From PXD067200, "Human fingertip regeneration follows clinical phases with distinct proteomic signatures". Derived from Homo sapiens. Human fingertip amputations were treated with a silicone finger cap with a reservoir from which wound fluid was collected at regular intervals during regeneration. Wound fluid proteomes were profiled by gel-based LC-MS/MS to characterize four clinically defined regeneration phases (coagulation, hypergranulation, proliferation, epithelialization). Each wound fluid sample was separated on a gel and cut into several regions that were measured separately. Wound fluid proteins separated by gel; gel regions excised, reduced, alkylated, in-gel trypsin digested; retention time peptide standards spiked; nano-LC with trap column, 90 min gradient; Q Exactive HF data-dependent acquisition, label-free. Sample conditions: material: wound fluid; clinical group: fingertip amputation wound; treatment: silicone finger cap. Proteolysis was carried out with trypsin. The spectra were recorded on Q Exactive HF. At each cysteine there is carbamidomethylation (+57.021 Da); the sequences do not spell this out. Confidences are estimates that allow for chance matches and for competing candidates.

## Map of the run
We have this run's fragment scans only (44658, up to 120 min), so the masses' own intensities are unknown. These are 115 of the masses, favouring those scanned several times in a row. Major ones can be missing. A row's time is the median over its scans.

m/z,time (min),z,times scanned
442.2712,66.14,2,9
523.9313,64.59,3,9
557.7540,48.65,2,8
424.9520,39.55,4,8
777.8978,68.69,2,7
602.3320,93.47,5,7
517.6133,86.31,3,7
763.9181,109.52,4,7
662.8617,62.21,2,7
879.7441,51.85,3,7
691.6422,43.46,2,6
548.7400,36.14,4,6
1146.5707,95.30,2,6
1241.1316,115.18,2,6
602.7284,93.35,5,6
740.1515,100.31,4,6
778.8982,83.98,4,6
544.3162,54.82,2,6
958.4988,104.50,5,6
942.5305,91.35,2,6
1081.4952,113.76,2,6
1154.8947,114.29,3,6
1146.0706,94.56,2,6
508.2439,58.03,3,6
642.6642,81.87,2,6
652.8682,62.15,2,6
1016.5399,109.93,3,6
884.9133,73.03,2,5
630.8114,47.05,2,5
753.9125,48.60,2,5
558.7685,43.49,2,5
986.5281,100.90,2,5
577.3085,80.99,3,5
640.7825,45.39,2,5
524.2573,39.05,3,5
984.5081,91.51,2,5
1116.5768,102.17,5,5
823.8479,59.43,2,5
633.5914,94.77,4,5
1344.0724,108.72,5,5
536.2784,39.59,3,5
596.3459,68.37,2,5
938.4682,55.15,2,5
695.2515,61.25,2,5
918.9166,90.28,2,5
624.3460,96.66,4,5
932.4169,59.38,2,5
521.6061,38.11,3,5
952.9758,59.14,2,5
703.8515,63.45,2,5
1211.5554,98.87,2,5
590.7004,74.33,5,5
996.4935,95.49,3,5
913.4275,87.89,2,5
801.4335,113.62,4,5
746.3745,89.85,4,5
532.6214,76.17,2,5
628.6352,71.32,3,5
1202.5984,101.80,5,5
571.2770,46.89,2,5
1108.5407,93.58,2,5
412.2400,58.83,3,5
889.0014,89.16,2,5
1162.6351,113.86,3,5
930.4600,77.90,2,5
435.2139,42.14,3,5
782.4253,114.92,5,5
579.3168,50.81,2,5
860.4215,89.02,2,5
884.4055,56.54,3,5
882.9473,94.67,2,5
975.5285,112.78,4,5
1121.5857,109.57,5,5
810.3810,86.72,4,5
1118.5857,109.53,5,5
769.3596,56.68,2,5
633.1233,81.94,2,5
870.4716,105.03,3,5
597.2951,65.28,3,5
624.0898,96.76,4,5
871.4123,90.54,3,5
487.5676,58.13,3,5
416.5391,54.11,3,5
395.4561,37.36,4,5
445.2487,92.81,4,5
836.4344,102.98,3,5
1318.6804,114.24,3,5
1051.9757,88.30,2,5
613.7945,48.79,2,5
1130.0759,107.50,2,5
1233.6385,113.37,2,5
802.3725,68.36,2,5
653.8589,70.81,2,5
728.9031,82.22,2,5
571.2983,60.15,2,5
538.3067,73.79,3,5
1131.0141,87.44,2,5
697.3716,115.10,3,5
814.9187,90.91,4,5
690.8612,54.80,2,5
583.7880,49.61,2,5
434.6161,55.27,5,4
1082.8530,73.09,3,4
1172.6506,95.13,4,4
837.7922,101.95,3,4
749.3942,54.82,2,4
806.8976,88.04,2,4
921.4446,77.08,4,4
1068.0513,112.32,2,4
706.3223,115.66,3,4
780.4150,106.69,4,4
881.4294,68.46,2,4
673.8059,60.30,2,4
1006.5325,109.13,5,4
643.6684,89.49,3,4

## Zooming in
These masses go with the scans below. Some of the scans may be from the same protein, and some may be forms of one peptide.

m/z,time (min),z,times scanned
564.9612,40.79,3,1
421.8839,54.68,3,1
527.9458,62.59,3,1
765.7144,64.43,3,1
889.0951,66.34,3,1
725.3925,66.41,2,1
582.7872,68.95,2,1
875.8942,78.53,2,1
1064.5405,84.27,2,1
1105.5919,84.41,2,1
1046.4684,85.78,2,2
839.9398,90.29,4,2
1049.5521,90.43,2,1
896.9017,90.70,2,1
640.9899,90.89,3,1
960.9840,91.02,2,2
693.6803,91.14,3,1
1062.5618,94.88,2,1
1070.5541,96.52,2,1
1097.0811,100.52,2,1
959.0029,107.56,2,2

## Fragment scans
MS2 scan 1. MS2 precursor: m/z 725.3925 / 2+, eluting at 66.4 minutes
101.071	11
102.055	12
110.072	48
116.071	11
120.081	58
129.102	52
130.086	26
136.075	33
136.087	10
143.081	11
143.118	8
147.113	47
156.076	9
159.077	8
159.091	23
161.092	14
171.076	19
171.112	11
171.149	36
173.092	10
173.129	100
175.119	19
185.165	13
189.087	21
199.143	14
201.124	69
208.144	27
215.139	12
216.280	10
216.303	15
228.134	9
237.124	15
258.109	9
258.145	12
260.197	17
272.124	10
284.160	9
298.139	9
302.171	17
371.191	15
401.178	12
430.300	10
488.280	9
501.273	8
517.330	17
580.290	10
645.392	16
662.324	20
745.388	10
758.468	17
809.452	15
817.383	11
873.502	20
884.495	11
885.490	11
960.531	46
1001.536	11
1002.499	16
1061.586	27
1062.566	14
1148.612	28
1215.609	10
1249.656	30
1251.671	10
Peak assignments: y1+ +K (147.113), y2+ +I (260.197), y4+ +GI (430.300), y5+ +S (517.330), y6+ +Q (645.392), y7+ +L (758.468), y8+ +D (873.502), y9+ +S (960.531), y10+ +T (1061.586), y11+ +S (1148.612), y12+ +T (1249.656), b2+ +SL (201.124), b3+ +T (302.171), y1-H2O+ (129.102), y1-NH3+ (130.086), b3-H2O+ (284.160), b4-H2O+ (371.191), a2+ (173.129), internal-GI-CO (143.118), internal-TS-CO (161.092), internal-TS-H2O (171.076), internal-GI (171.112), internal-TS (189.087), internal-LT (215.139), internal-SGI (258.145), imm. Q (101.071)
ID: SLTSTSDLQSGIIK
Match probability: 99%
Alternatives: none in contention
Protein: Apolipoprotein B-100 (APOB, P04114)

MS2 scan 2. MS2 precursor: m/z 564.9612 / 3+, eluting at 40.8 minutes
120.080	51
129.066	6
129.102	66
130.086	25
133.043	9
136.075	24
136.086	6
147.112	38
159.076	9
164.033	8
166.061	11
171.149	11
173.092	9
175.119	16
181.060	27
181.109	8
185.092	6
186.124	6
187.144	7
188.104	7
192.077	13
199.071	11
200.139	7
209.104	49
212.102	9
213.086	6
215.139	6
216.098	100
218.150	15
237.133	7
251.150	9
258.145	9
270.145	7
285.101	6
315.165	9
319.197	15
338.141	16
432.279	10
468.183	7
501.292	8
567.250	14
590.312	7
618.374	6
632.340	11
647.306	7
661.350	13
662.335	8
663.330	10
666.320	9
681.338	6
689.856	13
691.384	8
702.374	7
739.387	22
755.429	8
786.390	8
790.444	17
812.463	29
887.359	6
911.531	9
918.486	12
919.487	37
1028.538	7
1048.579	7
Peak assignments: y1+ +K (147.112), y2+ +A (218.150), y3+ +T (319.197), y4+ +L (432.279), y6+ +SV (618.374), y7+ +H (755.429), y8+ +G (812.463), y9+ +V (911.531), y10+ +H (1048.579), y12++ +SQ (632.340), y13++ +D (689.856), y14++ +V (739.387), b2+ +SQ (216.098), b3+ +V (315.165), y1-H2O+ (129.102), y1-NH3+ (130.086), y2-H2O+ (200.139), y13-NH3++ (681.338), b2-NH3+ (199.071), a2+ (188.104), internal-DSQH (468.183)
ID: SQVDSQHVGHSVLTAK
Match probability: 99%
Alternatives: none in contention
Protein: Apolipoprotein B-100 (APOB, P04114)

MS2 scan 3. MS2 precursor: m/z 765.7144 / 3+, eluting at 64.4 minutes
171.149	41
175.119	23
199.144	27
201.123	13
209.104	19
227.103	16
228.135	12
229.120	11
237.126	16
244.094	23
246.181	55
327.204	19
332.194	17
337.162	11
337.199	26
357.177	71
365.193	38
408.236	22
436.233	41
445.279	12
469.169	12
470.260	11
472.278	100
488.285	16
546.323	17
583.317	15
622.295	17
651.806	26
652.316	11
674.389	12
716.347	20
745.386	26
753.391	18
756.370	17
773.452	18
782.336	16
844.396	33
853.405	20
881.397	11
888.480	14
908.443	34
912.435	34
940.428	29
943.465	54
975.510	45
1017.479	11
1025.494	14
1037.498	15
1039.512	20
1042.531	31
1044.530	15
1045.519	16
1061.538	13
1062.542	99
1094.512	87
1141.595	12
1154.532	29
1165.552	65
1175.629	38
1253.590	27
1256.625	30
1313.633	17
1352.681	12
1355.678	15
Peak assignments: y2+ +VK (246.181), y4+ +PE (472.278), y6+ +ED (716.347), y7+ +H (853.405), y8+ +S (940.428), y9+ +V (1039.512), y10+ +D (1154.532), y11+ +V (1253.590), y12+ +V (1352.681), b5+ (583.317), b7+ +TC (844.396), b8+ +V (943.465), b9+ +V (1042.531), b10+ +V (1141.595), b11+ +D (1256.625), b12+ +V (1355.678), b16++ (912.435), b18++ +PE (1025.494), b3-H2O+ (337.199), internal-SHED (469.169)
ID: RTPEVTCVVVDVSHEDPEVK
Match probability: 99%
Alternatives: none in contention
Protein: Immunoglobulin gamma-1 heavy chain (P0DOX5) (or a close relative)

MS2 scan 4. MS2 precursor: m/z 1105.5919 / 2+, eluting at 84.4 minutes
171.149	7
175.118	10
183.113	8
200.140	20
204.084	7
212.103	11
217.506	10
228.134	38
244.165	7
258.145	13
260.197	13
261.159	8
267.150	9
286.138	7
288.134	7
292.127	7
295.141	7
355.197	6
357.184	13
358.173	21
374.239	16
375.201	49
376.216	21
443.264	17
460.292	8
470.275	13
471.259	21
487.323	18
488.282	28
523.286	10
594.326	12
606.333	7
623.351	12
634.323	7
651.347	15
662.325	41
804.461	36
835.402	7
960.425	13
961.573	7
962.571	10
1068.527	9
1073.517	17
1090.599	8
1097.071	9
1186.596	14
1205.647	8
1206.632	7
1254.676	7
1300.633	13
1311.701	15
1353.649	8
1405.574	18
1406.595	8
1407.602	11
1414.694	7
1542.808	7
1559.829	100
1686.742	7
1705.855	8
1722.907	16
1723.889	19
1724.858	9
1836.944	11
Peak assignments: y2+ +IK (260.197), y3+ +N (374.239), y4+ +L (487.323), y8+ (961.573), y9+ +E (1090.599), y10+ +D (1205.647), y13+ +PEK (1559.829), y14+ +Y (1722.907), b2+ +QV (228.134), b3+ +F (375.201), b4+ +L (488.282), b5+ +Y (651.347), b14+ (1723.889), b15+ +L (1836.944), y10-H2O++ (594.326), y13-NH3+ (1542.808), b3-NH3+ (358.173), b4-H2O+ (470.275), b4-NH3+ (471.259), b5-NH3+ (634.323), b14-H2O+ (1705.855), a2+ (200.140), a4+ (460.292), a5+ (623.351), precursor-NH3++ (1097.071), internal-EK (258.145), internal-FL (261.159), internal-PEK (355.197)
ID: QVFLYPEKDEPTYILNIK
Match probability: 99%
Alternatives: none in contention
Protein: Apolipoprotein B-100 (APOB, P04114)
Probably mixed in: GDTFSCMVGHEALPLAFTQK (2+), giving y3+ (376.216), y4+ (523.286), y7+ (804.461), y11+ (1254.676), y12+ (1311.701)

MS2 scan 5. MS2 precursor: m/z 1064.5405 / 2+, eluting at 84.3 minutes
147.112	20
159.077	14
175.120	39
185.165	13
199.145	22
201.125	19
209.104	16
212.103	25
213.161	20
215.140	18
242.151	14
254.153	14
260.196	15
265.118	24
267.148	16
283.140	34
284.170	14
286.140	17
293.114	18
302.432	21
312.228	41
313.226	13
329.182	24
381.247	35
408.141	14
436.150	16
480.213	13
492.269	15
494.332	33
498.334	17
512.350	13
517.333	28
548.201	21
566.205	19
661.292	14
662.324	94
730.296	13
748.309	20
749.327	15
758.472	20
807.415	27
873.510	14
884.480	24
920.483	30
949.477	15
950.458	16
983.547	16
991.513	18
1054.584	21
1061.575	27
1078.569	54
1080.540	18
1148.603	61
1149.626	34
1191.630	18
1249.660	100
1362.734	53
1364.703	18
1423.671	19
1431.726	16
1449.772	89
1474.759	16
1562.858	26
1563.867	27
Relative to scan 1, this peptide measures about 678.30 Da heavier. The peaks in common include scan 1's y1+, y2+, y5+, y7+, y8+, y10+, y11+ and y12+.
Peak assignments: y1+ +K (147.112), y2+ +I (260.196), y5+ +SGI (517.333), y7+ +LQ (758.472), y8+ +D (873.510), y10+ +TS (1061.575), y11+ +S (1148.603), y12+ +T (1249.660), y13+ +L (1362.734), y14+ +S (1449.772), y15+ +L (1562.858), b2+ +YE (293.114), b3+ +D (408.141), b5+ +GT (566.205), b5-H2O+ (548.201), b6-H2O+ (661.292), b7-H2O+ (748.309), a2+ (265.118), internal-LQS (329.182), y15+ isotope (1563.867)
ID: YEDGTLSLTSTSDLQSGIIK
Match probability: 99%
Alternatives: none in contention
Protein: Apolipoprotein B-100 (APOB, P04114)

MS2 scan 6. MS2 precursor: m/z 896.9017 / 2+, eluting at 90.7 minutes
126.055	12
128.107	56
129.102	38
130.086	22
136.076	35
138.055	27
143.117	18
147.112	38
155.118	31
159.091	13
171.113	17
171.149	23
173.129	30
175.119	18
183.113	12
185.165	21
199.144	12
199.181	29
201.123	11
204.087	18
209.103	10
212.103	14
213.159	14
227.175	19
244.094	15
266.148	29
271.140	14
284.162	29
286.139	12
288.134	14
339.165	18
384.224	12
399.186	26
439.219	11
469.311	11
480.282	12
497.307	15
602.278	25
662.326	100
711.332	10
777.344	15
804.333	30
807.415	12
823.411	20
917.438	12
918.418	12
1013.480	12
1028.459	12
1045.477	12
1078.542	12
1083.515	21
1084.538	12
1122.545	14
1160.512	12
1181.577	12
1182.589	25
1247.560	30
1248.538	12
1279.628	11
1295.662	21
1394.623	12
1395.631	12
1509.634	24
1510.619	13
Peak assignments: y1+ +K (147.112), y3+ +YE (439.219), y4+ +Y (602.278), y6+ +SD (804.333), y7+ +L (917.438), y8+ +Q (1045.477), y9+ +D (1160.512), y10+ +S (1247.560), y11+ +F (1394.623), y12+ +D (1509.634), b2+ +(ac)-LQ (284.162), b3+ +D (399.186), y1-H2O+ (129.102), y1-NH3+ (130.086), y8-NH3+ (1028.459), b2-H2O+ (266.148), a1+ (128.107), imm. Y (136.076), y11+ isotope (1395.631)
ID: (ac)-LQDFSDQLSDYYEK
Match probability: 85%
Alternatives: none in contention
Protein: Apolipoprotein B-100 (APOB, P04114)

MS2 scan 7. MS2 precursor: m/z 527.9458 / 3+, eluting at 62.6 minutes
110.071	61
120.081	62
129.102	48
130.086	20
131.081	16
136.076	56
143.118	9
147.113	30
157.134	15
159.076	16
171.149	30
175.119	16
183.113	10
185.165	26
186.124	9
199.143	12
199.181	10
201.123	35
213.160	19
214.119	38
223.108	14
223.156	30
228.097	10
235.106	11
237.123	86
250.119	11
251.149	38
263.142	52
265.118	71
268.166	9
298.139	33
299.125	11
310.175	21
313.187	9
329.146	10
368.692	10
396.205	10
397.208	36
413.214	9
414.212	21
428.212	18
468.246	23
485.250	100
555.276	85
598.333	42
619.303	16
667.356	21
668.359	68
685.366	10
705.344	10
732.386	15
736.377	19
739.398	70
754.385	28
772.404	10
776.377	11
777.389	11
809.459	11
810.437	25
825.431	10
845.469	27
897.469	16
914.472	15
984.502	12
Peak assignments: y1+ +K (147.113), y2+ +Y (310.175), y3+ +S (397.208), y4+ +A (468.246), y5+ +S (555.276), y6+ +L (668.359), y7+ +A (739.398), y8+ +A (810.437), y9+ +S (897.469), y10+ +S (984.502), b2+ +HI (251.149), b3+ +Y (414.212), b4+ +A (485.250), b5+ +I (598.333), b6+ +S (685.366), b7+ +S (772.404), b9+ +AA (914.472), y1-H2O+ (129.102), y1-NH3+ (130.086), b3-H2O+ (396.205), b6-H2O+ (667.356), b7-H2O+ (754.385), b8-H2O+ (825.431), b8-H2O++ (413.214), a2+ (223.156), internal-SA-CO (131.081), internal-SA (159.076), internal-IS-H2O (183.113), internal-IS (201.123), internal-YA (235.106), imm. H (110.071), imm. Y (136.076)
ID: HIYAISSAALSASYK
Match probability: 99%
Alternatives: none in contention
Protein: Apolipoprotein B-100 (APOB, P04114)

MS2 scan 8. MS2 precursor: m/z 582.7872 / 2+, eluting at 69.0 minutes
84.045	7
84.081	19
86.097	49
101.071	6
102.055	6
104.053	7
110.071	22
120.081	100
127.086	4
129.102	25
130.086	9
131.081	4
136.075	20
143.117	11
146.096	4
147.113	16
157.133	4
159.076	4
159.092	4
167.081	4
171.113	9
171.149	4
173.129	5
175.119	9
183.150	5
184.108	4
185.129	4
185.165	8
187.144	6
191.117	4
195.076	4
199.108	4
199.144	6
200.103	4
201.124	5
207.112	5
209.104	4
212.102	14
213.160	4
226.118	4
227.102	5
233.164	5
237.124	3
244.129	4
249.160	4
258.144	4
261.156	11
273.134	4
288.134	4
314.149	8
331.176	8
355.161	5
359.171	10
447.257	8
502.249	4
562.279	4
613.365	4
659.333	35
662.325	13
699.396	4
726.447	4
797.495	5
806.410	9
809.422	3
Peak assignments: y1+ +K (147.113), y2+ +N (261.156), y4+ +SV (447.257), y5+ +D (562.279), y6+ +P (659.333), y7+ +F (806.410), b2+ +(+26)-QG (212.102), b3+ +F (359.171), y1-H2O+ (129.102), y1-NH3+ (130.086), y2-NH3+ (244.129), y5-NH3++ (273.134), b2-NH3+ (195.076), a1+ (127.086), a2+ (184.108), a3+ (331.176), imm. Q-NH3 (84.045), imm. K-NH3 (84.081), imm. Q (101.071), imm. F (120.081)
ID: (+26)-QGFFPDSVNK
Match probability: 90%
Alternatives: none in contention
Protein: Apolipoprotein B-100 (APOB, P04114)

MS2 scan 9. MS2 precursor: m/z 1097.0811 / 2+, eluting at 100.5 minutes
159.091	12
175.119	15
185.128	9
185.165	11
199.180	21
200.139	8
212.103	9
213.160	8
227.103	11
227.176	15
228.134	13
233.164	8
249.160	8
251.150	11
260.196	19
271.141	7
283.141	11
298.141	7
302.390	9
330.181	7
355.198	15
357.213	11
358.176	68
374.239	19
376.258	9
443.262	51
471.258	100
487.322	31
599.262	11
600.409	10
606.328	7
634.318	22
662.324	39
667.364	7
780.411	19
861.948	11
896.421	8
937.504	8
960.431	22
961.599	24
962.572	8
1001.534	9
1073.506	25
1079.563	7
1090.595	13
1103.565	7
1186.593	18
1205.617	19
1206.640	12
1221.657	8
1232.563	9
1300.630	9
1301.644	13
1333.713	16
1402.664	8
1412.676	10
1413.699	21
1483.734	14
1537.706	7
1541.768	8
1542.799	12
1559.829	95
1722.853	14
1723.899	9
Relative to scan 4, the neutral mass is about 17.02 Da lighter. The peaks in common include scan 4's y2+, y3+, y4+, y9+ and y13+. Moved by the same mass: scan 4's b3+ to 358.176, b4+ to 471.258, b5+ to 634.318.
Peak assignments: y2+ +IK (260.196), y3+ +N (374.239), y4+ +L (487.322), y5+ +I (600.409), y9+ (1090.595), y10+ +D (1205.617), y11+ +K (1333.713), y11++ (667.364), y13+ +PE (1559.829), y13++ (780.411), y14++ +Y (861.948), b3+ +(pyro)-QVF (358.176), b4+ +L (471.258), b5+ +Y (634.318), b10+ (1232.563), y3-NH3+ (357.213), y13-NH3+ (1542.799), b12-H2O+ (1412.676), a3+ (330.181), a4+ (443.262), a5+ (606.328), internal-IL-CO (199.180), internal-LN-CO (200.139), internal-PE (227.103), internal-IL (227.176), internal-LN (228.134), internal-PEK (355.198), internal-PEKDE (599.262)
ID: (pyro)-QVFLYPEKDEPTYILNIK
Match probability: 99%
Alternatives: none in contention
Protein: Apolipoprotein B-100 (APOB, P04114)

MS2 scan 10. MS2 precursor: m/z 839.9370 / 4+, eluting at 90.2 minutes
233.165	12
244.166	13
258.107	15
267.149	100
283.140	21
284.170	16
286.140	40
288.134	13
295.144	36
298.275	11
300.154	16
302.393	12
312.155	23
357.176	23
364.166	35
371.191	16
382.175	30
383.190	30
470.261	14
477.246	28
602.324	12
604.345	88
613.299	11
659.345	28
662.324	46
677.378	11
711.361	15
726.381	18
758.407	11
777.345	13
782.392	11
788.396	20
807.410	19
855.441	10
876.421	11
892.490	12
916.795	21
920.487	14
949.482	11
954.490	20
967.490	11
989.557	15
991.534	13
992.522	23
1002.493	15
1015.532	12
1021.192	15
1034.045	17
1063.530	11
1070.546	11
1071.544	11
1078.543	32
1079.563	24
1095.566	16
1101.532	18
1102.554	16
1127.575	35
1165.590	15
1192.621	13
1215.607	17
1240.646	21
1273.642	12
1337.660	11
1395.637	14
Peak assignments: y2+ +HK (284.170), y6+ (613.299), y7+ +I (726.381), y10+ +TDK (1070.546), y11+ +G (1127.575), y12+ +L (1240.646), y13++ +I (677.378), y20++ (1034.045), y21++ +H (1102.554), y29+++ (992.522), b2+ +FF (295.144), b3+ +S (382.175), b19++ (1002.493), b3-H2O+ (364.166), b4-H2O+ (477.246), b12-NH3+ (1273.642), a2+ (267.149), internal-GLE (300.154), y10+ isotope (1071.544)
ID: FFSLLSGSLNSHGLELN(deam)ADILGTDKINSGAHK
Match probability: 45%
Alternatives: FFSLLSGSLNSHGLELNADILGTDKINSGAHK as its M+1 isotope (confidence 30%); FFSLLSGSLN(deam)SHGLELNADILGTDKINSGAHK (confidence 5%)
Protein: Apolipoprotein B-100 (APOB, P04114)

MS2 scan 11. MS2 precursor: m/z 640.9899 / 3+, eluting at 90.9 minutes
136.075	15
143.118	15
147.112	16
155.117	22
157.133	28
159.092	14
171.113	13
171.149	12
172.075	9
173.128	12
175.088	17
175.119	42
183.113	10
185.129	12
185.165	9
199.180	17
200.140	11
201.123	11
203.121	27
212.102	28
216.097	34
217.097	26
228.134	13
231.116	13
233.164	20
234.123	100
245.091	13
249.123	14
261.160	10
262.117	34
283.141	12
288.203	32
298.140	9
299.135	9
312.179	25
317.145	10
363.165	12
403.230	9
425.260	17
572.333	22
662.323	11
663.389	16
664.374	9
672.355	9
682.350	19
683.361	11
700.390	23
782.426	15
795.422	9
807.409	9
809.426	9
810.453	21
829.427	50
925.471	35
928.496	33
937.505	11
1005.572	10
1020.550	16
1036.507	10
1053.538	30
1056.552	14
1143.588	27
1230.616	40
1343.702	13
Peak assignments: y1+ +R (175.119), y2+ +H (312.179), y3+ +L (425.260), y4+ +F (572.333), y5+ +Q (700.390), y6+ +E (829.427), y7+ +V (928.496), y8+ +Q (1056.552), y9+ +S (1143.588), y10+ +S (1230.616), y11+ +L (1343.702), y11++ (672.355), b2+ +NF (262.117), b3+ +T (363.165), y5-NH3+ (683.361), b2-NH3+ (245.091), a2+ (234.123), internal-TSQ-H2O (299.135), internal-TSQ (317.145)
ID: NFTSQLSSQVEQFLHR
Match probability: 99%
Alternatives: none in contention
Protein: Apolipoprotein B-100 (APOB, P04114)

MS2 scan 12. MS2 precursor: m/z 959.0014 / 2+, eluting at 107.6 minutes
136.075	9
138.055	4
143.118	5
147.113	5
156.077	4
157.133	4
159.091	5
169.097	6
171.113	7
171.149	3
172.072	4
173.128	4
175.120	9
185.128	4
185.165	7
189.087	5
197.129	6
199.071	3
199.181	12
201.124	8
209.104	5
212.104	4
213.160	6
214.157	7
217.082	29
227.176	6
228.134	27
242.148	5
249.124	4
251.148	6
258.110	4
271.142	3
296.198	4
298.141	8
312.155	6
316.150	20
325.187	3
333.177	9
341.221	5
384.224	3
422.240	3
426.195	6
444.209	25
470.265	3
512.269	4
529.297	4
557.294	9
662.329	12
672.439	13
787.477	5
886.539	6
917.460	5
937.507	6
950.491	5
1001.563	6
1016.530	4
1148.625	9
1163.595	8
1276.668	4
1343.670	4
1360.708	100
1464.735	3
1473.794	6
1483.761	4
Peak assignments: y1+ +R (175.120), y6+ (672.439), y8+ +VD (886.539), y9+ +D (1001.563), y10+ +F (1148.625), y12+ +PD (1360.708), y13+ +I (1473.794), b2+ +SE (217.082), b3+ +V (316.150), b4+ +Q (444.209), b5+ +I (557.294), y12-NH3+ (1343.670), b2-H2O+ (199.071), b3-H2O+ (298.141), b4-H2O+ (426.195), a2+ (189.087), a5+ (529.297), precursor-NH3++ (950.491), internal-LG-CO (143.118), internal-LG (171.113), internal-IL-CO (199.181), internal-QI-CO (214.157), internal-IL (227.176), internal-VQ (228.134), internal-QI (242.148), internal-VQI (341.221), internal-EVQI (470.265)
ID: SEVQIPDFDVDLGTILR
Match probability: 99%
Alternatives: none in contention
Protein: Apolipoprotein B-100 (APOB, P04114)

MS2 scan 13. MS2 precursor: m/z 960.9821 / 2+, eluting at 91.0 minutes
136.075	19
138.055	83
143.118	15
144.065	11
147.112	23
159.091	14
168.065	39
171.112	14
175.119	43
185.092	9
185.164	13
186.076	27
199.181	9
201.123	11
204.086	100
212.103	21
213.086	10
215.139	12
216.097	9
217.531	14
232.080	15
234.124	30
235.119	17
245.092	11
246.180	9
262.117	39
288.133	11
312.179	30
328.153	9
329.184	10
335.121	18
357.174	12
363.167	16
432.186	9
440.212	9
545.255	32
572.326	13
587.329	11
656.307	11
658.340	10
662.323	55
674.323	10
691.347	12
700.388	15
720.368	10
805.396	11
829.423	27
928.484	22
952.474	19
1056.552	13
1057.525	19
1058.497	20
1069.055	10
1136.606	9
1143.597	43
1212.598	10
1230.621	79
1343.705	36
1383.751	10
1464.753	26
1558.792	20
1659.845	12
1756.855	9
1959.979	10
Same neutral mass as scan 11, at another charge and at about the same time. Recurring here: scan 11's y4+, y5+, y6+, y7+, y8+, y9+, y10+ and y11+.
Peak assignments: y1+ +R (175.119), y2+ +H (312.179), y4+ +FL (572.326), y5+ +Q (700.388), y6+ +E (829.423), y7+ +V (928.484), y8+ +Q (1056.552), y9+ +S (1143.597), y10+ +S (1230.621), y11+ +L (1343.705), y13+ +SQ (1558.792), y14+ +T (1659.845), b2+ +NF (262.117), b3+ +T (363.167), b6+ +SQL (691.347), y10-H2O+ (1212.598), b2-NH3+ (245.092), b4-H2O+ (432.186), b6-NH3+ (674.323), a2+ (234.124), precursor-NH3++ (952.474), internal-SQL (329.184), internal-QVE (357.174)
ID: NFTSQLSSQVEQFLHR
Match probability: 99%
Alternatives: none in contention
Protein: Apolipoprotein B-100 (APOB, P04114)

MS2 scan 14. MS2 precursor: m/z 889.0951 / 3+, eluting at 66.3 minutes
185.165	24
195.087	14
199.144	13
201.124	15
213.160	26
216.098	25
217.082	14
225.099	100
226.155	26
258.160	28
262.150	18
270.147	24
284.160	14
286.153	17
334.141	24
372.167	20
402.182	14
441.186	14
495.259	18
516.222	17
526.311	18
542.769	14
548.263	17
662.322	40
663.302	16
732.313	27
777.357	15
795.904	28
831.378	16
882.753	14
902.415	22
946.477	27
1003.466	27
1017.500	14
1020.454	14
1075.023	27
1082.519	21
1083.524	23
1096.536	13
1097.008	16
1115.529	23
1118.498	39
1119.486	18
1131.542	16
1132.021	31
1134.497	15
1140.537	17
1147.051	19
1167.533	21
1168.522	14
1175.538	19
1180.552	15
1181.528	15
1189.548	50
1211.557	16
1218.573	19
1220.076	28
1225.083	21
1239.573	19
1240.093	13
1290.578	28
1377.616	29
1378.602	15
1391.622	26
Peak assignments: y5+ (732.313), y6+ +V (831.378), y7+ +A (902.415), y8+ +T (1003.466), y9+ +D (1118.498), y20++ (1225.083), b2+ +NT (216.098), precursor-H2O+++ (882.753)
ID: NTLYLNMNSLRPEDTAVYYCAR as its M+1 isotope
Match probability: 90%
Alternatives: none in contention
Protein: Immunoglobulin gamma-1 heavy chain (P0DOX5)

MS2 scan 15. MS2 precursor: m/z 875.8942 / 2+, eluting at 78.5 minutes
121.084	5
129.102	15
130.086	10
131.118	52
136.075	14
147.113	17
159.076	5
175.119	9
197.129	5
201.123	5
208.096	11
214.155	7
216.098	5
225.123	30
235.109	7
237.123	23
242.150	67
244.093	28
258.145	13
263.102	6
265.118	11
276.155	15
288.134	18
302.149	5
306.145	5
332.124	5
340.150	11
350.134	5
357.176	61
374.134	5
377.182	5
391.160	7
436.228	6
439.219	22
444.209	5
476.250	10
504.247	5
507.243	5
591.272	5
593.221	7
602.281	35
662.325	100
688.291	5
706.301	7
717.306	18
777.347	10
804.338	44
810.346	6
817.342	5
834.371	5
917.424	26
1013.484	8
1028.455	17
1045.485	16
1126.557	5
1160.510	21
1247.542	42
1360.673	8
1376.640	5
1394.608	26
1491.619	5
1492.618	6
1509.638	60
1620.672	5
Against scan 6, this peptide measures about 42.02 Da lighter. The peaks in common include that scan's y4+, y6+, y7+, y8+, y9+, y10+, y11+ and y12+. Shifted by that mass: that scan's b2+ to 242.150, b3+ to 357.176.
Peak assignments: y1+ +K (147.113), y2+ +E (276.155), y3+ +Y (439.219), y4+ +Y (602.281), y5+ +D (717.306), y6+ +S (804.338), y7+ +L (917.424), y8+ +Q (1045.485), y9+ +D (1160.510), y10+ +S (1247.542), y11+ +F (1394.608), y12+ +D (1509.638), b2+ +LQ (242.150), b3+ +D (357.176), b4+ +F (504.247), b5+ +S (591.272), b6+ +D (706.301), y1-H2O+ (129.102), y1-NH3+ (130.086), y2-H2O+ (258.145), y8-NH3+ (1028.455), y12-H2O+ (1491.619), y12-NH3+ (1492.618), y13-NH3+ (1620.672), y13-H2O++ (810.346), b2-NH3+ (225.123), b3-NH3+ (340.150), b6-H2O+ (688.291), b7-NH3+ (817.342), a2+ (214.155), a4+ (476.250), internal-LS (201.123), internal-QD-CO (216.098), internal-FS (235.109), internal-QD (244.093), internal-DF (263.102), internal-DFS-H2O (332.124), internal-DFS (350.134), internal-QDF (391.160), internal-SDQL (444.209), imm. Y (136.075)
ID: LQDFSDQLSDYYEK
Match probability: 99%
Alternatives: none in contention
Protein: Apolipoprotein B-100 (APOB, P04114)

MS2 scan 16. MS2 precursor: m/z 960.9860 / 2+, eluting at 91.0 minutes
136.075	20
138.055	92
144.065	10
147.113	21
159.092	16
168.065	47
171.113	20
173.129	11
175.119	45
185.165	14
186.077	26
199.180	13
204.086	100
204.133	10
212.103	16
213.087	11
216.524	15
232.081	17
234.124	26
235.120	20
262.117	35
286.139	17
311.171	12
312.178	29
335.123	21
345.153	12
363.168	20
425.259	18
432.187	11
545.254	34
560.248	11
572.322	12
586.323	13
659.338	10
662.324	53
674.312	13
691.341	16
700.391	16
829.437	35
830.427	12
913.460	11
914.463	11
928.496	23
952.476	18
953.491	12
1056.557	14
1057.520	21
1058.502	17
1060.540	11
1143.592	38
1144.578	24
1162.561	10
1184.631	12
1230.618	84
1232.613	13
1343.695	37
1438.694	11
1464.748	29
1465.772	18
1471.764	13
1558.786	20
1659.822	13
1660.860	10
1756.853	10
Same precursor as scan 13 and at about the same time. The peaks in common include scan 13's y6+, y7+, y8+, y9+, y10+, y11+, y13+ and y14+.
Peak assignments: y1+ +R (175.119), y2+ +H (312.178), y3+ +L (425.259), y4+ +F (572.322), y5+ +Q (700.391), y6+ +E (829.437), y7+ +V (928.496), y8+ +Q (1056.557), y9+ +S (1143.592), y10+ +S (1230.618), y11+ +L (1343.695), y12+ +Q (1471.764), y13+ +S (1558.786), y14+ +T (1659.822), y14++ (830.427), b2+ +NF (262.117), b3+ +T (363.168), b6+ +SQL (691.341), b3-H2O+ (345.153), b4-H2O+ (432.187), b5-H2O+ (560.248), b6-NH3+ (674.312), a2+ (234.124), precursor-NH3++ (952.476)
ID: NFTSQLSSQVEQFLHR
Match probability: 99%
Alternatives: none in contention
Protein: Apolipoprotein B-100 (APOB, P04114)

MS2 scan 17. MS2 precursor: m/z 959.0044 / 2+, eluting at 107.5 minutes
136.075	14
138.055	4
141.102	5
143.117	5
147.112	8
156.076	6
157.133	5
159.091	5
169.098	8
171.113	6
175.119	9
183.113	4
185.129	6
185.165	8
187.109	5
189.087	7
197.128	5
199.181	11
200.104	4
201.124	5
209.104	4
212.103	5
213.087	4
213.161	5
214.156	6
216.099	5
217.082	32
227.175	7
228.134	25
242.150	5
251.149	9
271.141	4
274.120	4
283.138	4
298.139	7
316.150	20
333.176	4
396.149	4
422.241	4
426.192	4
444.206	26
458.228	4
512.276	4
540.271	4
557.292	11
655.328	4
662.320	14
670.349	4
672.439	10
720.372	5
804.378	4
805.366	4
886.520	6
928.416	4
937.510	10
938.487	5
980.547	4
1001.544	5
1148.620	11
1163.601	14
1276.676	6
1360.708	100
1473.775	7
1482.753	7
Same precursor as scan 12 and at about the same time. Recurring here: scan 12's b5+, y1+, y6+, y8+, y9+, y10+, y12+ and y13+.
Peak assignments: y1+ +R (175.119), y6+ (672.439), y8+ +VD (886.520), y9+ +D (1001.544), y10+ +F (1148.620), y12+ +PD (1360.708), y13+ +I (1473.775), b2+ +SE (217.082), b3+ +V (316.150), b4+ +Q (444.206), b5+ +I (557.292), b3-H2O+ (298.139), b4-H2O+ (426.192), b5-NH3+ (540.271), a2+ (189.087), internal-LG-CO (143.117), internal-LG (171.113), internal-IL-CO (199.181), internal-PD (213.087), internal-QI-CO (214.156), internal-IL (227.175), internal-VQ (228.134), internal-QI (242.150)
ID: SEVQIPDFDVDLGTILR
Match probability: 99%
Alternatives: none in contention
Protein: Apolipoprotein B-100 (APOB, P04114)

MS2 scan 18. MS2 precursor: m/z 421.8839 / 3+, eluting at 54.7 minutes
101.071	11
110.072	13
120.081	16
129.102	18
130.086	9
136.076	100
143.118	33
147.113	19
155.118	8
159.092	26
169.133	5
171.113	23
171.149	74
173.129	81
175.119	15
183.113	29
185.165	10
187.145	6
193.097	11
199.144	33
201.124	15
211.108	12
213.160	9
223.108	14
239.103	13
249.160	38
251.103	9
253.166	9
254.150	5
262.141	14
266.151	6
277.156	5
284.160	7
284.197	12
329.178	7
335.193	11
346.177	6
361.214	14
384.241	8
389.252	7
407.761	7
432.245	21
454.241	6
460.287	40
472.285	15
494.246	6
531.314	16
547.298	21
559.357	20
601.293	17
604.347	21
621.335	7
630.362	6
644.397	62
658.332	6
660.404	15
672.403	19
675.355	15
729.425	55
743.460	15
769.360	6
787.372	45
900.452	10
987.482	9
Peak assignments: y1+ +K (147.113), y3+ +ST (335.193), y5+ +EH (601.293), y6+ +W (787.372), y7+ +L (900.452), y8+ +S (987.482), y8++ (494.246), b2+ +IY (277.156), y1-H2O+ (129.102), y1-NH3+ (130.086), y3-H2O++ (159.092), y4-H2O+ (454.241), y6-H2O+ (769.360), b3-H2O+ (346.177), a2+ (249.160), imm. H (110.072), imm. Y (136.076)
ID: IYSLWEHSTK
Match probability: 99%
Alternatives: none in contention
Protein: Apolipoprotein B-100 (APOB, P04114)

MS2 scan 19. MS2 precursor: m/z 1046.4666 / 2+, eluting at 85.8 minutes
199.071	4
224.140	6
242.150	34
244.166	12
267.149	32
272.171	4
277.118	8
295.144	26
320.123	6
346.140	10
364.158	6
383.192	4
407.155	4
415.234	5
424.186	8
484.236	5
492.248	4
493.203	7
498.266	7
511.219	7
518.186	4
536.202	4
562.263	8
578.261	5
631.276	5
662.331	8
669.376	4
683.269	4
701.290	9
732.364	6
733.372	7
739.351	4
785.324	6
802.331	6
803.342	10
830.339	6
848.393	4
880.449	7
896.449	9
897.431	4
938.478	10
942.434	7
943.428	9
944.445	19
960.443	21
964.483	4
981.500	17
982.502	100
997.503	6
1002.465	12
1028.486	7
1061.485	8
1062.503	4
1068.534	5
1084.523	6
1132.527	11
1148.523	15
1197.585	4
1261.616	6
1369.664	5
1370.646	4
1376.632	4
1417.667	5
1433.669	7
Peak assignments: nothing assigned
ID: not identified

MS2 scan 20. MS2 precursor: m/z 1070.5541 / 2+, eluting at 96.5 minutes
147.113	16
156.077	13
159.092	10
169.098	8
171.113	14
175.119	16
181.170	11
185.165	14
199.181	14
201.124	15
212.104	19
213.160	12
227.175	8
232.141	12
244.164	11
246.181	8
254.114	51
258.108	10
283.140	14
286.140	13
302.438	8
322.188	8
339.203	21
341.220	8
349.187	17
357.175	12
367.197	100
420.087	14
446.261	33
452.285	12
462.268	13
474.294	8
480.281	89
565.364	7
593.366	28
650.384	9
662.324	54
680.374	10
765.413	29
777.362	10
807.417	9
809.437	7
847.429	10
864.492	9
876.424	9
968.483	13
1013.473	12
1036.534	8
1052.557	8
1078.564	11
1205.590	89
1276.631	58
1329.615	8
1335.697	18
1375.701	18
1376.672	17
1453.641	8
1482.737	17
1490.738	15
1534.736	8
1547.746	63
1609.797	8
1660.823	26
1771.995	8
Peak assignments: y1+ +R (175.119), y2+ +G (232.141), y8+ (847.429), y11+ +PNF (1205.590), y12+ +A (1276.631), y13+ +V (1375.701), y14+ +D (1490.738), y15+ +G (1547.746), y16+ +L (1660.823), b3+ +(ac)-PGG (254.114), b4+ +L (367.197), b5+ +L (480.281), b6+ +L (593.366), b7+ +G (650.384), b8+ +D (765.413), b9+ +V (864.492), b4-H2O+ (349.187), b5-H2O+ (462.268), a2+ (169.098), a4+ (339.203), a5+ (452.285), internal-GL (171.113), internal-LL-CO (199.181), internal-TV (201.124), internal-PN (212.104), internal-LL (227.175), internal-APN (283.140), internal-LGD (286.140), internal-GGLL (341.220)
ID: (ac)-PGGLLLGDVAPNFEANTTVGR
Match probability: 99%
Alternatives: none in contention
Protein: Peroxiredoxin-6 (PRDX6, P30041)

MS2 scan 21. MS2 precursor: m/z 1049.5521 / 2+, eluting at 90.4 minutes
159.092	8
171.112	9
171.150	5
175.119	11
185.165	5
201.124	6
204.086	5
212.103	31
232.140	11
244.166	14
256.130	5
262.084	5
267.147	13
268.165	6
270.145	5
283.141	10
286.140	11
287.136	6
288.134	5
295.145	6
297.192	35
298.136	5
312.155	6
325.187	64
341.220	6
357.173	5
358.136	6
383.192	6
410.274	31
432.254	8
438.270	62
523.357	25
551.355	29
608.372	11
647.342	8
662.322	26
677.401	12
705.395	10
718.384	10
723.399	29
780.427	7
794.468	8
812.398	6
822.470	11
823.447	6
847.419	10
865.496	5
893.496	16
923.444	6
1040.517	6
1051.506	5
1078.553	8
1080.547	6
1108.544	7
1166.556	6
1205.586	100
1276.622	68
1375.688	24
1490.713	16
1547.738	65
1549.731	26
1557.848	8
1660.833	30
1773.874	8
Against scan 20, the neutral mass is about 42.00 Da lighter. Shared peaks include scan 20's y2+, y8+, y11+, y12+, y13+, y14+, y15+ and y16+. Moved by the same mass: scan 20's b3+ to 212.103, b4+ to 325.187, b5+ to 438.270, b6+ to 551.355, b7+ to 608.372.
Peak assignments: y1+ +R (175.119), y2+ +G (232.140), y4+ +TV (432.254), y6+ +NT (647.342), y7+ +A (718.384), y8+ +E (847.419), y10+ +NF (1108.544), y11+ +P (1205.586), y12+ +A (1276.622), y13+ +V (1375.688), y14+ +D (1490.713), y15+ +G (1547.738), y16+ +L (1660.833), b3+ +PGG (212.103), b4+ +L (325.187), b5+ +L (438.270), b6+ +L (551.355), b7+ +G (608.372), b8+ +D (723.399), b9+ +V (822.470), b10+ +A (893.496), b8-H2O+ (705.395), a4+ (297.192), a5+ (410.274), a6+ (523.357), internal-GL (171.112), internal-TV (201.124), internal-VAP (268.165), internal-APN (283.141), internal-LGD (286.140), internal-ANT (287.136), internal-GGLL (341.220), internal-DVAP (383.192)
ID: PGGLLLGDVAPNFEANTTVGR
Match probability: 99%
Alternatives: none in contention
Protein: Peroxiredoxin-6 (PRDX6, P30041)

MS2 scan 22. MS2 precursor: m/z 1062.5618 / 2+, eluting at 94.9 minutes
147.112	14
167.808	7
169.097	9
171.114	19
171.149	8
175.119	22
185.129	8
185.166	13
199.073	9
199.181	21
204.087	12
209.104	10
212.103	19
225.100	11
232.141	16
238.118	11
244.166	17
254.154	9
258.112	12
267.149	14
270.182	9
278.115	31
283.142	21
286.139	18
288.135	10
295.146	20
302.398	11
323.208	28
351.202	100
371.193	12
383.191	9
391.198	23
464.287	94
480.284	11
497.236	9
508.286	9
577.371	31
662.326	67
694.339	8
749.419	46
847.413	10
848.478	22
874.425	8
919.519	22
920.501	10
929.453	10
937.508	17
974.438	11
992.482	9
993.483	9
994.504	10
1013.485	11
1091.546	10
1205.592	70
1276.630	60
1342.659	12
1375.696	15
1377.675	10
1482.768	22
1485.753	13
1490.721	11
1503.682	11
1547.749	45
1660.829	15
Compared with scan 21, this peptide measures about 26.02 Da heavier. Shared peaks include scan 21's y1+, y2+, y11+, y12+, y13+, y14+, y15+ and y16+. Moved by the same mass: scan 21's b3+ to 238.118, b4+ to 351.202, b5+ to 464.287, b6+ to 577.371, b8+ to 749.419.
Peak assignments: y1+ +R (175.119), y2+ +G (232.141), y9+ (994.504), y11+ +PN (1205.592), y12+ +A (1276.630), y13+ +V (1375.696), y14+ +D (1490.721), y15+ +G (1547.749), y16+ +L (1660.829), b3+ +(+26)-PGG (238.118), b4+ +L (351.202), b5+ +L (464.287), b6+ +L (577.371), b8+ +GD (749.419), b9+ +V (848.478), b10+ +A (919.519), a4+ (323.208), internal-AP (169.097), internal-GL (171.114), internal-PN (212.103), internal-APN (283.142), internal-LGD (286.139), internal-DVAP (383.191)
ID: (+26)-PGGLLLGDVAPNFEANTTVGR
Match probability: 80%
Alternatives: none in contention
Protein: Peroxiredoxin-6 (PRDX6, P30041), if the peptide is right

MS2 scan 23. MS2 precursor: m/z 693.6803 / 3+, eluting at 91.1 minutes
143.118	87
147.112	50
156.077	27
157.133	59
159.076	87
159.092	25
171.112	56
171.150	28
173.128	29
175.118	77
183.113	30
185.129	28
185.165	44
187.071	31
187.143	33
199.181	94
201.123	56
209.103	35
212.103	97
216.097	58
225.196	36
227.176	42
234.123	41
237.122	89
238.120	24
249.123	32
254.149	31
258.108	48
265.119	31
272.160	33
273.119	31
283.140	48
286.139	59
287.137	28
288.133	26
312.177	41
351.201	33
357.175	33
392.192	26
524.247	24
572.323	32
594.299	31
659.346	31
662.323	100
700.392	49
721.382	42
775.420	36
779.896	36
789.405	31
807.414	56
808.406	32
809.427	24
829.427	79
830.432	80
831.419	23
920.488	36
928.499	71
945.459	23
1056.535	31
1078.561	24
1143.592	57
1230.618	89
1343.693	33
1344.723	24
Compared with scan 16, this peptide measures about 158.06 Da heavier. The peaks in common include that scan's y4+, y5+, y6+, y7+, y9+, y10+, y11+ and y14++.
Peak assignments: y1+ +R (175.118), y2+ +H (312.177), y4+ +FL (572.323), y5+ +Q (700.392), y6+ +E (829.427), y7+ +V (928.499), y9+ +SQ (1143.592), y10+ +S (1230.618), y11+ +L (1343.693), y13++ +SQ (779.896), y14++ +T (830.432), b2+ +AS (159.076), b3+ +N (273.119), internal-QVE (357.175)
ID: ASNFTSQLSSQVEQFLHR
Match probability: 99%
Alternatives: none in contention
Protein: Apolipoprotein B-100 (APOB, P04114)

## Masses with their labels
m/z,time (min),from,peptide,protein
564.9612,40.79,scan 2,SQVDSQHVGHSVLTAK,APOB
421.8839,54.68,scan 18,IYSLWEHSTK,APOB
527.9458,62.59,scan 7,HIYAISSAALSASYK,APOB
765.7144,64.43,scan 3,RTPEVTCVVVDVSHEDPEVK,Immunoglobulin gamma-1 heavy chain (P0DOX5) (or a close relative)
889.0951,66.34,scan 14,NTLYLNMNSLRPEDTAVYYCAR as its M+1 isotope,Immunoglobulin gamma-1 heavy chain (P0DOX5)
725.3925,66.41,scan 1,SLTSTSDLQSGIIK,APOB
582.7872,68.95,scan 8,(+26)-QGFFPDSVNK,APOB
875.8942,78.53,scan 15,LQDFSDQLSDYYEK,APOB
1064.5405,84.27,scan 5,YEDGTLSLTSTSDLQSGIIK,APOB
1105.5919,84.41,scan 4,QVFLYPEKDEPTYILNIK,APOB
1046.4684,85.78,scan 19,not assigned,-
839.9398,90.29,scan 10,FFSLLSGSLNSHGLELN(deam)ADILGTDKINSGAHK (modification uncertain),APOB
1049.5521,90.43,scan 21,PGGLLLGDVAPNFEANTTVGR,PRDX6
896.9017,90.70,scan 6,(ac)-LQDFSDQLSDYYEK,APOB
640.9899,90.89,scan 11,NFTSQLSSQVEQFLHR,APOB
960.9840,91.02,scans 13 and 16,NFTSQLSSQVEQFLHR,APOB
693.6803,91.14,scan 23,ASNFTSQLSSQVEQFLHR,APOB
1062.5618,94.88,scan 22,(+26)-PGGLLLGDVAPNFEANTTVGR (uncertain),"PRDX6, if the peptide is right"
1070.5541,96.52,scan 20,(ac)-PGGLLLGDVAPNFEANTTVGR,PRDX6
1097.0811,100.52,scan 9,(pyro)-QVFLYPEKDEPTYILNIK,APOB
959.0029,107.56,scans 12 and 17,SEVQIPDFDVDLGTILR,APOB

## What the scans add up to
- Scans 1, 2, 4, 5, 6, 7, 8, 9, 10, 11, 12, 13, 15, 16, 17, 18 and 23: 12 peptides of Apolipoprotein B-100 (APOB, P04114). These scans cover residues 140-157, 708-717, 1062-1078, 1537-1556, 1611-1642, 1838-1852, 2990-3005, 3559-3568, 4429-4446 and 4499-4512 of its 4563 residues.
- Scans 3 and 14: 2 peptides of Immunoglobulin gamma-1 heavy chain (P0DOX5). These scans cover residues 77-98 and 257-276 of its 449 residues. 1 of the peptides could also come from a close relative.